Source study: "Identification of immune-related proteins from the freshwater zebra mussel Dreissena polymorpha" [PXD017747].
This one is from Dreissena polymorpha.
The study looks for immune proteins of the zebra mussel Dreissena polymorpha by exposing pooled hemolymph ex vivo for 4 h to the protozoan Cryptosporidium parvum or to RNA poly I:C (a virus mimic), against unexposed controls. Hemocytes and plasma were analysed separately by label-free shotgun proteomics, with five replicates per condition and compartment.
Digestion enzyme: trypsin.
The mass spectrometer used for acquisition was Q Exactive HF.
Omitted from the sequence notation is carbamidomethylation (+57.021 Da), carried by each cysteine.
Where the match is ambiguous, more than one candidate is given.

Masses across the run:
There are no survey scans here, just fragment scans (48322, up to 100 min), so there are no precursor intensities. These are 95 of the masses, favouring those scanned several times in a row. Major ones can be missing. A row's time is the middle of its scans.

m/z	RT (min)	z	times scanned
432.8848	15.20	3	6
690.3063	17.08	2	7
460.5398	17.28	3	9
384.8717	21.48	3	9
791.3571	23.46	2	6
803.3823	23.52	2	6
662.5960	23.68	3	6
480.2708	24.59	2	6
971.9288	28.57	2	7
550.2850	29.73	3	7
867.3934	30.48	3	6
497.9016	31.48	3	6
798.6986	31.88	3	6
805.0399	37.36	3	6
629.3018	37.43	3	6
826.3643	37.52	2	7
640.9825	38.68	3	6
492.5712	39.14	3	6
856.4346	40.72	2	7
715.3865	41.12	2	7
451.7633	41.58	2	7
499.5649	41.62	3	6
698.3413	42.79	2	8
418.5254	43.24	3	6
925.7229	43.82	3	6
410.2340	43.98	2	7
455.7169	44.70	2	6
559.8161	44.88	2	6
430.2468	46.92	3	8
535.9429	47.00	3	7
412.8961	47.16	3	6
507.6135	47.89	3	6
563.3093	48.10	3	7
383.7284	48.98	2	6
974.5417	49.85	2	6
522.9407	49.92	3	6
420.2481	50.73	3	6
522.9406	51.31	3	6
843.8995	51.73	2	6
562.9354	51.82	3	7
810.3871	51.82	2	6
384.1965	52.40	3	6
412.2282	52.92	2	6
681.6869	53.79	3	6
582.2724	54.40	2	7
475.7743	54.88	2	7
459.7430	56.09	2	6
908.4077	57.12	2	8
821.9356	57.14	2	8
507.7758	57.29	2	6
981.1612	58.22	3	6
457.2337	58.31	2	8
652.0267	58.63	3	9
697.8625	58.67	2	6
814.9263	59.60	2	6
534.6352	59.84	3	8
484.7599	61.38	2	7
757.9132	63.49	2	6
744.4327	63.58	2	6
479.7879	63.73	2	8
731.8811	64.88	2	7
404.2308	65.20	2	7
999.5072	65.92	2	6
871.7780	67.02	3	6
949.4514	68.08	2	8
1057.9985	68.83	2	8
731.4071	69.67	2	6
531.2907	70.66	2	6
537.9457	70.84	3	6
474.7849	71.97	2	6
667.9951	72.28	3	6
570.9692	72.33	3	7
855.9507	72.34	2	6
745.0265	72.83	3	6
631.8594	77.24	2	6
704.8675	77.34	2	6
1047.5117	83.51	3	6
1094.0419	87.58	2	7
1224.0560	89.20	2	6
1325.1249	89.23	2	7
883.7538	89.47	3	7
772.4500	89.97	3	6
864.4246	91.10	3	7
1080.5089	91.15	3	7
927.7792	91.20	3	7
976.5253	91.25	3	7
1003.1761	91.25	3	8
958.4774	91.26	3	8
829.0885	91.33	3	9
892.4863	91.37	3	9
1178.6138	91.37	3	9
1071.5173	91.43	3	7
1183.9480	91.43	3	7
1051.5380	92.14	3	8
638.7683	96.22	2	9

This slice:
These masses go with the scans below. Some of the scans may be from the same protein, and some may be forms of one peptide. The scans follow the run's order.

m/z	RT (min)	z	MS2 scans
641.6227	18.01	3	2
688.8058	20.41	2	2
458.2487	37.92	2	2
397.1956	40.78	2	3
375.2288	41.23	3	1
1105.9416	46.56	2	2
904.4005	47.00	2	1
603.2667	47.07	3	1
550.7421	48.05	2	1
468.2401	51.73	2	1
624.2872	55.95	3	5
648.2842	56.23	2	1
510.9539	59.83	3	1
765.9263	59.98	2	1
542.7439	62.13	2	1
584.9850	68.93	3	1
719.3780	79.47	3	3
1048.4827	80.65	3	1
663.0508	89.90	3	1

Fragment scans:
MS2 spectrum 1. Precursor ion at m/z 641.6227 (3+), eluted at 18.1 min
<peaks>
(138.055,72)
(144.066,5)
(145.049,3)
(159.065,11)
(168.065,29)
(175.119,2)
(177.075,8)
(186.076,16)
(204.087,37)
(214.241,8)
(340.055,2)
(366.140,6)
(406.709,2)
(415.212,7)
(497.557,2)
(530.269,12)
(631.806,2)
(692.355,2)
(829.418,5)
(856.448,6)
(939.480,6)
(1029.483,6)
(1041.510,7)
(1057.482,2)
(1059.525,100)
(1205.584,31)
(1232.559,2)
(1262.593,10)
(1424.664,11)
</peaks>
Fragment assignments: no ion series assigned
Peptide: unknown

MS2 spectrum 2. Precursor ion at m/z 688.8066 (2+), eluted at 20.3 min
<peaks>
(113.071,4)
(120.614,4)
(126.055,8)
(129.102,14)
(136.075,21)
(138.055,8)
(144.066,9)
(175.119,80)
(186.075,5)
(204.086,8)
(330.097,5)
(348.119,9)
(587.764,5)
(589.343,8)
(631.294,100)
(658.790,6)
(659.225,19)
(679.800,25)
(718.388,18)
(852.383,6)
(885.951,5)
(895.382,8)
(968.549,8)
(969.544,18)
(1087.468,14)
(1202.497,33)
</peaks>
Fragment assignments: no ion series assigned
Peptide: no peptide assigned

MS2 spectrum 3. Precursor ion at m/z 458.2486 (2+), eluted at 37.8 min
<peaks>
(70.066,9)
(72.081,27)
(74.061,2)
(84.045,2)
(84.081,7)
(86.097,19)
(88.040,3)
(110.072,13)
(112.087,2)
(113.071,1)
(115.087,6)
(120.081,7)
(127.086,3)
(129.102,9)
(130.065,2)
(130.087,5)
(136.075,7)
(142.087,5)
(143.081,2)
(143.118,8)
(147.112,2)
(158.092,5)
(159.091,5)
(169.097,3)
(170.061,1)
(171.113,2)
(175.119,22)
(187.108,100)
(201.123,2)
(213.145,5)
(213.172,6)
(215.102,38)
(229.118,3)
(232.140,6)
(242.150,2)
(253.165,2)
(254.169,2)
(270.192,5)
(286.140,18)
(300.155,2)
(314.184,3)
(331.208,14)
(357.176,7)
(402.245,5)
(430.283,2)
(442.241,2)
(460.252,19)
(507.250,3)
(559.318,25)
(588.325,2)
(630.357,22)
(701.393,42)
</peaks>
Fragment assignments: 72.081: immonium V; 84.045: immonium E-H2O; 88.040: a1; 112.087: immonium R-NH3; 143.118: VA-CO internal; 158.092: y1-NH3; 171.113: VA internal; 175.119: y1; 187.108: a2; 201.123: EV-CO internal; 215.102: b2; 229.118: EV internal; 232.140: y2; 242.150: AVA internal; 286.140: b3; 300.155: VAE internal; 314.184: y3-NH3; 331.208: y3; 357.176: AEVG internal; 442.241: y4-H2O; 460.252: y4; 630.357: y6; 701.393: y7
Peptide: DVAVAEVGR
Probability: 55%
Alternatives: DVAAVEVGR - 40%
The peaks leave doubt about the order of one residue pair.
Source protein: Uncharacterized protein (DPMN_120242, A0A9D4GJD9), if the peptide is right

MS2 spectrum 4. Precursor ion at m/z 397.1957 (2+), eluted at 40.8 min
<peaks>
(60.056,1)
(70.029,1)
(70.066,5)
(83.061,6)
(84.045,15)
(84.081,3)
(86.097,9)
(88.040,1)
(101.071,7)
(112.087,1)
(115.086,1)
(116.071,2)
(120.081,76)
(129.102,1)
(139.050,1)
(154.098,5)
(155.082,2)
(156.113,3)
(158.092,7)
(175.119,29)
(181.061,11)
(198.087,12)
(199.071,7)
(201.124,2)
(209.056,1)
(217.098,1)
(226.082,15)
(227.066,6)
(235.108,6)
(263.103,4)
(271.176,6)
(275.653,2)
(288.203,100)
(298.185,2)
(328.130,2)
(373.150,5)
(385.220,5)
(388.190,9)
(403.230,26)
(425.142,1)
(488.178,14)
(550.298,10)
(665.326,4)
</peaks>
Fragment assignments: no ion series assigned
Peptide: not identified

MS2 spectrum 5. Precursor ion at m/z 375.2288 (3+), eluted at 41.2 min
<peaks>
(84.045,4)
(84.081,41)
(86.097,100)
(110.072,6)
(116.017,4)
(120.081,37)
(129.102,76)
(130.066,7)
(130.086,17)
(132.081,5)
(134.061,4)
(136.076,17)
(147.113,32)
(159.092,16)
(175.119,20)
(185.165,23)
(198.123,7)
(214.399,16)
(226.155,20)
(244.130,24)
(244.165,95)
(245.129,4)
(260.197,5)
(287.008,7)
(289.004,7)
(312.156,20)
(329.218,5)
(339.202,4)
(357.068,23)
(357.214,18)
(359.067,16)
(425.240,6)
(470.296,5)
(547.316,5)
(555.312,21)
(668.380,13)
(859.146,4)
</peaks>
Fragment assignments: no ion series assigned
Peptide: no reliable match

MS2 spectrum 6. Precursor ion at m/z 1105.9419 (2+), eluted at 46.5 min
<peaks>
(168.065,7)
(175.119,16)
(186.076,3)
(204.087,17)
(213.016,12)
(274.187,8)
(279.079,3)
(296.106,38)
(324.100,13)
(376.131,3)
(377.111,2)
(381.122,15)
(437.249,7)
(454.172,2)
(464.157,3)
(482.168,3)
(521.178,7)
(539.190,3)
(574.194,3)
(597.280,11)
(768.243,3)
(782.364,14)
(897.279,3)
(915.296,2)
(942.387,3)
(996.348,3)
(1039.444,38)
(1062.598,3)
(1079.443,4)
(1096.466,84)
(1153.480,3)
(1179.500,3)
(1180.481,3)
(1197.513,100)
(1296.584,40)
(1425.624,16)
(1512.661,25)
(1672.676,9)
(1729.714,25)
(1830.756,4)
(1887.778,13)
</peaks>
Fragment assignments: 175.119: y1; 274.187: y2; 296.106: a2; 324.100: b2; 376.131: GTGC internal; 377.111: CSE internal; 381.122: b3; 437.249: y3; 454.172: a4; 464.157: b4-H2O; 482.168: b4; 521.178: b5-H2O; 539.190: b5; 597.280: y4; 768.243: b7-H2O; 782.364: y6; 897.279: b8-H2O; 915.296: b8; 942.387: y7; 996.348: b9-H2O; 1039.444: y8; 1079.443: y9-NH3; 1096.466: y9; 1179.500: y10-H2O; 1180.481: y10-NH3; 1197.513: y10; 1296.584: y11; 1425.624: y12; 1512.661: y13; 1672.676: y14; 1729.714: y15; 1830.756: y16; 1887.778: y17
Peptide: CYGTGCSEVTGPCGQCYVR
Probability: 75%
Alternatives: -

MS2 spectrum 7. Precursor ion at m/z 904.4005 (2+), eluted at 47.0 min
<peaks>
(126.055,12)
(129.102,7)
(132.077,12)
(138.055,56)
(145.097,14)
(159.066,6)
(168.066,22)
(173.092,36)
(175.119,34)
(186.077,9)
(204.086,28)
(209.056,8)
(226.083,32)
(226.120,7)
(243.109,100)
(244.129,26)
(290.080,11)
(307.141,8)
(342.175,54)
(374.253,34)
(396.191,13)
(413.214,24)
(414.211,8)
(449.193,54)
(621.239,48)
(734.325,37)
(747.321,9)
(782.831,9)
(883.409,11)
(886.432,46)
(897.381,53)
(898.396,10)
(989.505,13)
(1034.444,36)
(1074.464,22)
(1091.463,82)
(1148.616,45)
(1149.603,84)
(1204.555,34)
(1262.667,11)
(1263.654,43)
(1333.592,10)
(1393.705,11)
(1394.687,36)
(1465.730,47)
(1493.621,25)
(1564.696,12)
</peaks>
Fragment assignments: 145.097: a2; 173.092: b2; 175.119: y1; 226.120: b3-H2O; 244.129: b3; 414.211: HYI internal; 449.193: y3; 621.239: y5; 734.325: y6; 747.321: y12²⁺; 782.831: y13²⁺; 897.381: y7; 1034.444: y8; 1074.464: b10; 1091.463: y9; 1204.555: y10; 1333.592: y11; 1493.621: y12
Peptide: TAAACELGHYIGDNCR
Probability: 99%
Alternatives: -
Source protein: Uncharacterized protein (DPMN_052485, A0A9D4CJS7)

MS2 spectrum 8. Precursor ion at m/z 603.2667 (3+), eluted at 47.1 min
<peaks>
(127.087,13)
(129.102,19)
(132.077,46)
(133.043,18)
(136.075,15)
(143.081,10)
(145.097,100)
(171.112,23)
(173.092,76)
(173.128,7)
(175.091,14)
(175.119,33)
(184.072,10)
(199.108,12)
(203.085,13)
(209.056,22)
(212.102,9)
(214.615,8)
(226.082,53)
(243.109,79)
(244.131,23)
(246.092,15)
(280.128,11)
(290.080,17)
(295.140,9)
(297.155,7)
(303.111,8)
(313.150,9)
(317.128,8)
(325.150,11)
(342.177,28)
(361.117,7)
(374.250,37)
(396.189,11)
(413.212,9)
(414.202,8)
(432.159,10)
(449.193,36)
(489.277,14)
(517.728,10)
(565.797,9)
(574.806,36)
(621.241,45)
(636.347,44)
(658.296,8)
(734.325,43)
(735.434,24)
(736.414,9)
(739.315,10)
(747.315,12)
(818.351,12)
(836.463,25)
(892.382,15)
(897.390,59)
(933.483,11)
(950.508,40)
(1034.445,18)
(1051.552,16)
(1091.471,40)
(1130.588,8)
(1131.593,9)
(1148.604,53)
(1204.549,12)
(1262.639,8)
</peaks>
Same neutral mass as scan 7, in a different charge state and at about the same time. The peaks in common include scan 7's y3, y5, y6, y7, y8, y9, y10 and y12²⁺.
Fragment assignments: 133.043: immonium C(cam); 136.075: immonium Y; 145.097: a2; 173.092: b2; 175.119: y1; 244.131: b3; 297.155: b4-H2O; 303.111: AAC internal; 361.117: ACE internal; 449.193: y3; 517.728: y8²⁺; 621.241: y5; 658.296: y11-H2O²⁺; 734.325: y6; 747.315: y12²⁺; 818.351: y14²⁺; 897.390: y7; 1034.445: y8; 1091.471: y9; 1204.549: y10
Peptide: TAAACELGHYIGDNCR
Probability: 99%
Alternatives: -
Source protein: Uncharacterized protein (DPMN_052485, A0A9D4CJS7)
Apparently also in the isolation window: NQVAMNPTNTVFDAKR, charge 3, m/z 602.64; its peaks: 243.109: b2; 342.177: b3; 374.250: y3; 413.212: b4; 489.277: y4; 636.347: y5; 836.463: y7; 950.508: y8; 1051.552: y9; 1148.604: y10

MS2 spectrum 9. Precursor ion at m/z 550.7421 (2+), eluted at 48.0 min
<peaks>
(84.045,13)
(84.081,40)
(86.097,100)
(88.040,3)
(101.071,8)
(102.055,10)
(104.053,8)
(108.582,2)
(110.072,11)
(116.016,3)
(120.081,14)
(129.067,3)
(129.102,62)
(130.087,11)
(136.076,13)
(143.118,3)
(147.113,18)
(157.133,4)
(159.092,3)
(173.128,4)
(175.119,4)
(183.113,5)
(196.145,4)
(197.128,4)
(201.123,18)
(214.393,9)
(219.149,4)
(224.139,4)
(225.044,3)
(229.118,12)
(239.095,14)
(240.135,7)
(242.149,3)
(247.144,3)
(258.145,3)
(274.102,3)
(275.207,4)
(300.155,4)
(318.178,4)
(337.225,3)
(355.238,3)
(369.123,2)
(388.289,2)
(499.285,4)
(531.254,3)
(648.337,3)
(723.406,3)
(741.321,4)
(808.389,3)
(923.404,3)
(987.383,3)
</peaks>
Fragment assignments: 84.045: immonium E-H2O; 84.081: immonium K-NH3; 86.097: immonium L/I; 88.040: immonium D; 102.055: immonium E; 104.053: immonium M; 120.081: immonium F; 129.102: y1-H2O; 130.087: y1-NH3; 147.113: y1; 201.123: a2; 229.118: b2; 318.178: y3; 741.321: y6; 987.383: y8
Peptide: IDMEM(ox)FNGK
Probability: 95%
Alternatives: -
Source protein: Fibrinogen C-terminal domain-containing protein (DPMN_145812, A0A9D4J1J3)

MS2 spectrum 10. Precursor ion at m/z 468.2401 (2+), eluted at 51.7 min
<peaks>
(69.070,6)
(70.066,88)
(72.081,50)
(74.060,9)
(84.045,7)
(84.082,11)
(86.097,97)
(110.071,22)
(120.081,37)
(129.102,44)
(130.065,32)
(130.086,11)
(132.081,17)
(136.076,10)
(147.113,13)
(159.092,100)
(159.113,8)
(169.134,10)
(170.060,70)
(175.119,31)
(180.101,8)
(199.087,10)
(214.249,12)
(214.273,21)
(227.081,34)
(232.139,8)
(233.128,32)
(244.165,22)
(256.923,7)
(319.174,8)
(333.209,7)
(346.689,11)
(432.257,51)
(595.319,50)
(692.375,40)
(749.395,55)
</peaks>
Fragment assignments: 70.066: immonium P; 86.097: immonium L/I; 136.076: immonium Y; 159.092: immonium W; 175.119: y1; 232.139: y2; 319.174: y3; 346.689: y6²⁺; 432.257: y4; 595.319: y5; 692.375: y6; 749.395: y7
Peptide: WGPYLSGR
Probability: 99%
Alternatives: -
Source protein: Mannosylglycerate hydrolase MGH1-like glycoside hydrolase domain-containing protein (DPMN_008827, A0A9D4MVV2)

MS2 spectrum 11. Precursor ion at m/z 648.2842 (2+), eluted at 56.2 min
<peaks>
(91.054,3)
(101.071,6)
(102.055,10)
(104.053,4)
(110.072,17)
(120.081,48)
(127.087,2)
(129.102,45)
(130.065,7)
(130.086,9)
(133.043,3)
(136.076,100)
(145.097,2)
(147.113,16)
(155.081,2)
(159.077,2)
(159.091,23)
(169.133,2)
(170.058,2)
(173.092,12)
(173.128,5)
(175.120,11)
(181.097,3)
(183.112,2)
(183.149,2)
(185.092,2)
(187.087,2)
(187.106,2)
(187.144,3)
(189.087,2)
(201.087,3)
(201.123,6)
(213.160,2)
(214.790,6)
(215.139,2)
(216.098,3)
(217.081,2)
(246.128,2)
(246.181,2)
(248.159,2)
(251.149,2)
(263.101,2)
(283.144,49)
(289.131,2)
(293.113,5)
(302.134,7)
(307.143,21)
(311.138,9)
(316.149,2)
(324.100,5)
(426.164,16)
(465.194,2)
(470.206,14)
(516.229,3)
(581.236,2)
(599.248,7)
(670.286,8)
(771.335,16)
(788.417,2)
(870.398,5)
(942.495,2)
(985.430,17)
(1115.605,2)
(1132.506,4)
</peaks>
Fragment assignments: 102.055: immonium E; 120.081: immonium F; 129.102: y1-H2O; 130.086: y1-NH3; 133.043: immonium C(cam); 136.076: immonium Y; 145.097: TA-CO internal; 147.113: y1; 155.081: TA-H2O internal; 173.092: TA internal; 173.128: VT-CO internal; 183.112: VT-H2O internal; 201.087: AE internal; 201.123: VT internal; 263.101: FD internal; 283.144: a2; 289.131: y2-H2O; 293.113: EY internal; 302.134: TAE internal; 307.143: y2; 311.138: b2; 316.149: DVT internal; 324.100: YC internal; 426.164: b3; 465.194: TAEY internal; 470.206: y3; 581.236: y4-H2O; 599.248: y4; 670.286: y5; 771.335: y6; 870.398: y7; 985.430: y8; 1132.506: y9
Peptide: YFDVTAEYCK
Probability: 99%
Alternatives: -
Source protein: Mannosylglycerate hydrolase MGH1-like glycoside hydrolase domain-containing protein (DPMN_008827, A0A9D4MVV2)

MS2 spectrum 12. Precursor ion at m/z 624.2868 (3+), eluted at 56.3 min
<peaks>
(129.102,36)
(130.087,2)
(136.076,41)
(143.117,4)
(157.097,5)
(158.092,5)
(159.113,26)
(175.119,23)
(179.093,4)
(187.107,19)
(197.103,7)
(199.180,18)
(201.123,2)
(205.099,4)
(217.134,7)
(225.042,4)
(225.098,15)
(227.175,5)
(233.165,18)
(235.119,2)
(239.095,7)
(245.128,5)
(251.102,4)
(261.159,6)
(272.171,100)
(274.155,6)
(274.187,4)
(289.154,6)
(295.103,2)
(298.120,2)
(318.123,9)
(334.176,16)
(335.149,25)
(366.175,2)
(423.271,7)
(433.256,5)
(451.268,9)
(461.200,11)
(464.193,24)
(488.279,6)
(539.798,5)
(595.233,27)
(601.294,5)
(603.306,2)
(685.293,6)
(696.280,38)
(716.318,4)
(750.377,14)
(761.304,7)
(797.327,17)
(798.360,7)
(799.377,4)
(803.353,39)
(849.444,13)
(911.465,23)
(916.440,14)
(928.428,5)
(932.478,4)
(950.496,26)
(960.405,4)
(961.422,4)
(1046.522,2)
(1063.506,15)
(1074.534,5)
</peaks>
Fragment assignments: no ion series assigned
Peptide: unidentified

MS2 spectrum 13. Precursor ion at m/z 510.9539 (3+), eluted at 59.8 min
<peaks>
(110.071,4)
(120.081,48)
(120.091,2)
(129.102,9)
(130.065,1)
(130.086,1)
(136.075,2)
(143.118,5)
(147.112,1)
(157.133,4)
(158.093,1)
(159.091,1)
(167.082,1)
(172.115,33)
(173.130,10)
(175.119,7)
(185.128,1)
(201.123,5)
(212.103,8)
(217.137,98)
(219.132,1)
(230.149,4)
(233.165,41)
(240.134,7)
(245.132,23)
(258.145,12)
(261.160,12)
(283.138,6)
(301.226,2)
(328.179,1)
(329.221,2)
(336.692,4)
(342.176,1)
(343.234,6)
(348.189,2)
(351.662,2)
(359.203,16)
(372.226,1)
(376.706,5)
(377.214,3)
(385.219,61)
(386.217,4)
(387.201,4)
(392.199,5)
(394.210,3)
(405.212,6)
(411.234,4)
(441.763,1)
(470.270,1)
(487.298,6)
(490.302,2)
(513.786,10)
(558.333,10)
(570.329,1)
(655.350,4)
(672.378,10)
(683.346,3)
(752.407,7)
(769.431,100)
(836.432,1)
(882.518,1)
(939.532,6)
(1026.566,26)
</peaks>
Fragment assignments: 120.081: immonium F; 158.093: y1-NH3; 173.130: IS-CO internal; 175.119: y1; 201.123: IS internal; 212.103: PN internal; 217.137: a2; 233.165: IF-CO internal; 240.134: ISG-H2O internal; 245.132: b2; 258.145: ISG internal; 261.160: IF internal; 283.138: PNA internal; 328.179: y6-NH3²⁺; 336.692: y6²⁺; 342.176: y3-NH3; 348.189: FIS internal; 359.203: y3; 376.706: y7-NH3²⁺; 385.219: y7²⁺; 392.199: b3; 405.212: FISG internal; 411.234: PNAK internal; 441.763: y8²⁺; 470.270: y9²⁺; 487.298: y4; 513.786: y10²⁺; 558.333: y5; 570.329: y11²⁺; 655.350: y6-NH3; 672.378: y6; 752.407: y7-NH3; 769.431: y7; 882.518: y8; 939.532: y9; 1026.566: y10
Peptide: MIFISGIPNAKPSR
Probability: 99%
Alternatives: -
Source protein: Galectin (DPMN_130760, A0A9D4H5P5)

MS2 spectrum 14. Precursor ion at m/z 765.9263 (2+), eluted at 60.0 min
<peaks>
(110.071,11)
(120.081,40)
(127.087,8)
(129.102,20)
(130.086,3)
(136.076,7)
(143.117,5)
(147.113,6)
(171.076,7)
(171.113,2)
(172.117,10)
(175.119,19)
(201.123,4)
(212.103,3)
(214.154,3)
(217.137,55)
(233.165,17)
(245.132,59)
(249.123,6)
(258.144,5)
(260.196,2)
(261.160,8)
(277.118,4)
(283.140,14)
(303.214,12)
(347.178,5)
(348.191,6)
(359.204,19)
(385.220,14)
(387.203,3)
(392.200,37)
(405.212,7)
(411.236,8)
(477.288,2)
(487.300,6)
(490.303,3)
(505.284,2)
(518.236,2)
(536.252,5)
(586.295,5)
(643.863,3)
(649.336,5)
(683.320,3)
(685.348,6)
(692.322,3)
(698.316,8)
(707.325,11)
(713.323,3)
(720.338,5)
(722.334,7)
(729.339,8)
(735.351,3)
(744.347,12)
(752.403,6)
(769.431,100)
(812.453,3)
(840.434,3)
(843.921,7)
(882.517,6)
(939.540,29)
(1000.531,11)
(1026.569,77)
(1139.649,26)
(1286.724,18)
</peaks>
Same neutral mass as scan 13, at another charge and at about the same time. Shared peaks include scan 13's y1, y3, y4, y7, y7²⁺, y8, y9 and y10.
Fragment assignments: 120.081: immonium F; 143.117: GI-CO internal; 171.113: GI internal; 175.119: y1; 201.123: IS internal; 212.103: PN internal; 217.137: a2; 233.165: IF-CO internal; 245.132: b2; 258.144: ISG internal; 261.160: IF internal; 283.140: PNA internal; 348.191: FIS internal; 359.204: y3; 385.220: y7²⁺; 392.200: b3; 405.212: FISG internal; 411.236: PNAK internal; 477.288: a4; 487.300: y4; 505.284: b4; 643.863: y12²⁺; 649.336: b6; 752.403: y7-NH3; 769.431: y7; 882.517: y8; 939.540: y9; 1026.569: y10; 1139.649: y11; 1286.724: y12
Peptide: MIFISGIPNAKPSR
Probability: 99%
Alternatives: -
Source protein: Galectin (DPMN_130760, A0A9D4H5P5)

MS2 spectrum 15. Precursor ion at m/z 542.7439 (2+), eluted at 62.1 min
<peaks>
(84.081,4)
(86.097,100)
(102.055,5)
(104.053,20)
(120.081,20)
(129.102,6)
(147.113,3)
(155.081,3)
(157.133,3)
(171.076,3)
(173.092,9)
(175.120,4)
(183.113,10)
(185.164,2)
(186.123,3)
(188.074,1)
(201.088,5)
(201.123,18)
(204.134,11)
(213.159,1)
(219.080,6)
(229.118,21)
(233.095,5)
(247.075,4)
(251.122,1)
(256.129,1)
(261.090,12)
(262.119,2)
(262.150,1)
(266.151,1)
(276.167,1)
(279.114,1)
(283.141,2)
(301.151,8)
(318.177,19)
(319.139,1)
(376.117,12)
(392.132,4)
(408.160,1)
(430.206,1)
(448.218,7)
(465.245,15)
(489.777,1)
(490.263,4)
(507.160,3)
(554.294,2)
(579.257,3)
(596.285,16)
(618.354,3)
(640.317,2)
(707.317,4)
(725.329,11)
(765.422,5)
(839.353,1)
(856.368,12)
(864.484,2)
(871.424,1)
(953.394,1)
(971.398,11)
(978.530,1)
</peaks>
Against scan 9, this peptide measures about 16.00 Da lighter. The peaks in common include that scan's b2, y1 and y3. Moved by the same mass: scan 9's y6 to 725.329, y8 to 971.398.
Fragment assignments: 84.081: immonium K-NH3; 86.097: immonium L/I; 102.055: immonium E; 104.053: immonium M; 120.081: immonium F; 129.102: y1-H2O; 147.113: y1; 186.123: y2-H2O; 201.123: a2; 204.134: y2; 219.080: DM-CO internal; 229.118: b2; 233.095: ME-CO internal; 247.075: DM internal; 251.122: MF-CO internal; 261.090: ME internal; 262.119: FN internal; 279.114: MF internal; 301.151: y3-NH3; 318.177: y3; 319.139: FNG internal; 376.117: DME internal; 392.132: MEM internal; 408.160: EMF internal; 448.218: y4-NH3; 465.245: y4; 507.160: DMEM internal; 579.257: y5-NH3; 596.285: y5; 707.317: y6-H2O; 725.329: y6; 856.368: y7; 953.394: y8-H2O; 971.398: y8
Peptide: IDMEMFNGK
Probability: 99%
Alternatives: -
Source protein: Fibrinogen C-terminal domain-containing protein (DPMN_145812, A0A9D4J1J3)

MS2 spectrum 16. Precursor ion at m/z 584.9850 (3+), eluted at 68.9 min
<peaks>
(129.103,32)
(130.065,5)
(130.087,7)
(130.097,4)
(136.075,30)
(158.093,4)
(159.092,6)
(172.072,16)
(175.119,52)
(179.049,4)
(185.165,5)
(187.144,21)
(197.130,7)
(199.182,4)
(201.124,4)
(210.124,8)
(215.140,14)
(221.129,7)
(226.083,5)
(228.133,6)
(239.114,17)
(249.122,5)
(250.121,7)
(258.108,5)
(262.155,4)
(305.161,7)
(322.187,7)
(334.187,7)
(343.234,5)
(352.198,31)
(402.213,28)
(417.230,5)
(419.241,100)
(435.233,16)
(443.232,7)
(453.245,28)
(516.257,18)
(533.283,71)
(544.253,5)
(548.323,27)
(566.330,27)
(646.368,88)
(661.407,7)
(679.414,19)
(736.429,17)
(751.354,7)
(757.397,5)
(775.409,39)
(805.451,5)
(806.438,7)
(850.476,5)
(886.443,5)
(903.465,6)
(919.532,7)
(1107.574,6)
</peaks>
Fragment assignments: 158.093: y1-NH3; 172.072: GN internal; 175.119: y1; 187.144: a2; 197.130: b2-H2O; 210.124: y3²⁺; 215.140: b2; 228.133: LN internal; 239.114: HT internal; 258.108: QE internal; 305.161: y2-NH3; 322.187: y2; 334.187: b3-H2O; 352.198: b3; 402.213: y3-NH3; 417.230: b8-NH3²⁺; 419.241: y3; 435.233: b4-H2O; 443.232: y7-H2O²⁺; 453.245: b4; 516.257: y4-NH3; 533.283: y4; 548.323: b5-H2O; 566.330: b5; 646.368: y5; 661.407: b6-H2O; 679.414: b6; 736.429: b7; 757.397: y6-H2O; 775.409: y6; 850.476: b8; 886.443: y7-NH3; 903.465: y7; 1107.574: b10
Peptide: TIHTLLGNQELNPFR
Probability: 75%
Alternatives: -

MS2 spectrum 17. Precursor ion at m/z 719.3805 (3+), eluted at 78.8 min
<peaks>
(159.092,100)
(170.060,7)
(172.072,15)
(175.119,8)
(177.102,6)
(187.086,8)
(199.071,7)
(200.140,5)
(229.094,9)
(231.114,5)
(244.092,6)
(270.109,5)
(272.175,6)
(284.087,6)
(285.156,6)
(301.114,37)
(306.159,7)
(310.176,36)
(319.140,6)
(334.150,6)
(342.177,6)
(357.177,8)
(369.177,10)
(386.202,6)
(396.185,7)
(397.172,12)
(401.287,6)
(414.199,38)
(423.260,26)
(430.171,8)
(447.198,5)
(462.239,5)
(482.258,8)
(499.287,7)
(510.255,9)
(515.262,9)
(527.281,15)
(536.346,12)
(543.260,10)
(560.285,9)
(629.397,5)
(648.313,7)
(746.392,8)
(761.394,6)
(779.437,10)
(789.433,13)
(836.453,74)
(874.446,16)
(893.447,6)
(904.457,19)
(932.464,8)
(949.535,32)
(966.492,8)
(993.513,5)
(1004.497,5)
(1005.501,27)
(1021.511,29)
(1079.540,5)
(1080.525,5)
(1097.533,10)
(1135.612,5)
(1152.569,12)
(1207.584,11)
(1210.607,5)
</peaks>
Fragment assignments: 159.092: immonium W; 172.072: GN internal; 244.092: NE internal; 285.156: GNL internal; 301.114: GNE internal; 310.176: y2; 319.140: FGN internal; 357.177: NEI internal; 414.199: LGNE internal; 423.260: y3; 430.171: b5-NH3; 447.198: b5; 536.346: y4; 543.260: b6-NH3; 560.285: b6; 779.437: y6; 836.453: y7; 874.446: b9; 949.535: y8; 993.513: a10; 1004.497: b10-NH3; 1005.501: b18²⁺; 1021.511: b10; 1135.612: y9; 1207.584: b11
Peptide: AGFGNLKGEFWLGNEIIYK
Probability: 99%
Alternatives: -
Source protein: Fibrinogen C-terminal domain-containing protein (DPMN_145812, A0A9D4J1J3)
Apparently also in the isolation window: ESAFTDCLDLLR, charge 2, m/z 720.35; its peaks: 175.119: y1; 401.287: y3; 629.397: y5; 789.433: y6; 904.457: y7; 1152.569: y9

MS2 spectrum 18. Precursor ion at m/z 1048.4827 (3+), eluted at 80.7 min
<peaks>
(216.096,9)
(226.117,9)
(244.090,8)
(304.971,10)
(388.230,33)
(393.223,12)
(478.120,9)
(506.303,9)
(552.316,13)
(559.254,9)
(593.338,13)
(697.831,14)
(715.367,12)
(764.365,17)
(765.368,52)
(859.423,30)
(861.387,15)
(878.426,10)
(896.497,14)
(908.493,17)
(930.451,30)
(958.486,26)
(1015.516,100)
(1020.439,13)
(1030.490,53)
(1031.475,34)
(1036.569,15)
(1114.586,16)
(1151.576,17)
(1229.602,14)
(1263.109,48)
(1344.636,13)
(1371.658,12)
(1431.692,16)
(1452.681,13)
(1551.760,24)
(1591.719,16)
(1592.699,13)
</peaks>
Fragment assignments: 216.096: QD-CO internal; 244.090: QD internal; 393.223: b4; 478.120: CSDD internal; 506.303: b5; 552.316: y4; 593.338: b6; 908.493: b9; 958.486: y8; 1015.516: y9; 1036.569: b10; 1114.586: y10; 1151.576: b11; 1229.602: y11; 1344.636: y12; 1431.692: y13; 1452.681: b13; 1551.760: b14; 1591.719: y14
Peptide: AALHISPFAQDWDVCSDDVGGSYVTLYR as its M+1 isotope
Probability: 90%
Alternatives: -
Source protein: Carboxypeptidase (DPMN_175948, A0A9D4E979)

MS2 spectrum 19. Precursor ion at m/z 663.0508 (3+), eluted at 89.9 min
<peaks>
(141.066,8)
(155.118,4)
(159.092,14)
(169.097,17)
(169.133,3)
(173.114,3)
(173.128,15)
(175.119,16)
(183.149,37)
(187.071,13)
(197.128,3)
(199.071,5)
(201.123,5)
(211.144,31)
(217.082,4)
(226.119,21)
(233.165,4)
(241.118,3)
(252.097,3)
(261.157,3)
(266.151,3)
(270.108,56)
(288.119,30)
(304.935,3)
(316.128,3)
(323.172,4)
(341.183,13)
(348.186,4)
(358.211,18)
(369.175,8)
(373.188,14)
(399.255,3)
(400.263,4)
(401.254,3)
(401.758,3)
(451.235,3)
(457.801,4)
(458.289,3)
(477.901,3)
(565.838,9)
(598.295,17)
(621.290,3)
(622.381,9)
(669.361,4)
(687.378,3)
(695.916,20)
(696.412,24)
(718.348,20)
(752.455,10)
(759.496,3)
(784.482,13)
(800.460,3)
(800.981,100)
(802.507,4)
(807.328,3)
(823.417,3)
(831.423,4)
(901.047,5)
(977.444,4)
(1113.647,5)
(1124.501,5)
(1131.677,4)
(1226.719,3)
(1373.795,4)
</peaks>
Fragment assignments: 169.133: VP-CO internal; 173.128: TV-CO internal; 175.119: y1; 183.149: PI-CO internal; 187.071: b2; 197.128: VP internal; 199.071: DT-H2O internal; 201.123: TV internal; 211.144: PI internal; 217.082: DT internal; 270.108: b3-H2O; 288.119: b3; 358.211: PIF internal; 369.175: b4-H2O; 401.254: y6²⁺; 401.758: y6²⁺ iso1; 457.801: y7²⁺; 565.838: y9²⁺; 622.381: y10²⁺; 695.916: y11²⁺; 696.412: y11²⁺ iso1; 752.455: y12²⁺; 784.482: y6-NH3; 800.981: y13²⁺; 901.047: y15²⁺; 1113.647: y9-NH3; 1226.719: y10-NH3; 1373.795: y11-NH3
Peptide: ADTVPIFLSEIPLLFRR
Probability: 99%
Alternatives: -
Source protein: Acetyl-CoA hydrolase (DPMN_118906, A0A9D4JRH9)

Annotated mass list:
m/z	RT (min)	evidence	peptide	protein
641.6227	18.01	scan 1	not assigned	-
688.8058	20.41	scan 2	not assigned	-
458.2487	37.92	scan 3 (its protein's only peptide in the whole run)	DVAVAEVGR (uncertain)	Uncharacterized protein (A0A9D4GJD9), if the peptide is right (rests on one peptide)
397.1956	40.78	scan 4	not assigned	-
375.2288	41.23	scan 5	not assigned	-
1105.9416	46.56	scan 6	CYGTGCSEVTGPCGQCYVR (uncertain)	-
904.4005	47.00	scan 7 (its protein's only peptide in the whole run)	TAAACELGHYIGDNCR	Uncharacterized protein (A0A9D4CJS7) (rests on one peptide)
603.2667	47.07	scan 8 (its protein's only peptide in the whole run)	TAAACELGHYIGDNCR	Uncharacterized protein (A0A9D4CJS7) (rests on one peptide)
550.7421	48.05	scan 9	IDMEM(ox)FNGK	Fibrinogen C-terminal domain-containing protein (A0A9D4J1J3)
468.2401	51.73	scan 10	WGPYLSGR	Mannosylglycerate hydrolase MGH1-like glycoside hydrolase domain-containing protein (A0A9D4MVV2)
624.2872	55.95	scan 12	not assigned	-
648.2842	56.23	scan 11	YFDVTAEYCK	Mannosylglycerate hydrolase MGH1-like glycoside hydrolase domain-containing protein (A0A9D4MVV2)
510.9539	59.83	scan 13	MIFISGIPNAKPSR	Galectin (A0A9D4H5P5)
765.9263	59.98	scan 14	MIFISGIPNAKPSR	Galectin (A0A9D4H5P5)
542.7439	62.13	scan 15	IDMEMFNGK	Fibrinogen C-terminal domain-containing protein (A0A9D4J1J3)
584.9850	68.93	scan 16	TIHTLLGNQELNPFR (uncertain)	-
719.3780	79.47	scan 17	AGFGNLKGEFWLGNEIIYK	Fibrinogen C-terminal domain-containing protein (A0A9D4J1J3)
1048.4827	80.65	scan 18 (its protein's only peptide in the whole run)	AALHISPFAQDWDVCSDDVGGSYVTLYR as its M+1 isotope	Carboxypeptidase (A0A9D4E979) (rests on one peptide)
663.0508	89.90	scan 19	ADTVPIFLSEIPLLFRR	Acetyl-CoA hydrolase (A0A9D4JRH9)

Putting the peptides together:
- Scans 9, 15 and 17: 2 peptides of Fibrinogen C-terminal domain-containing protein (DPMN_145812, A0A9D4J1J3). These scans cover residues 160-178 and 189-197 of its 309 residues.
- Scans 10 and 11: 2 peptides of Mannosylglycerate hydrolase MGH1-like glycoside hydrolase domain-containing protein (DPMN_008827, A0A9D4MVV2). These scans cover residues 22-29 and 166-175 of its 929 residues.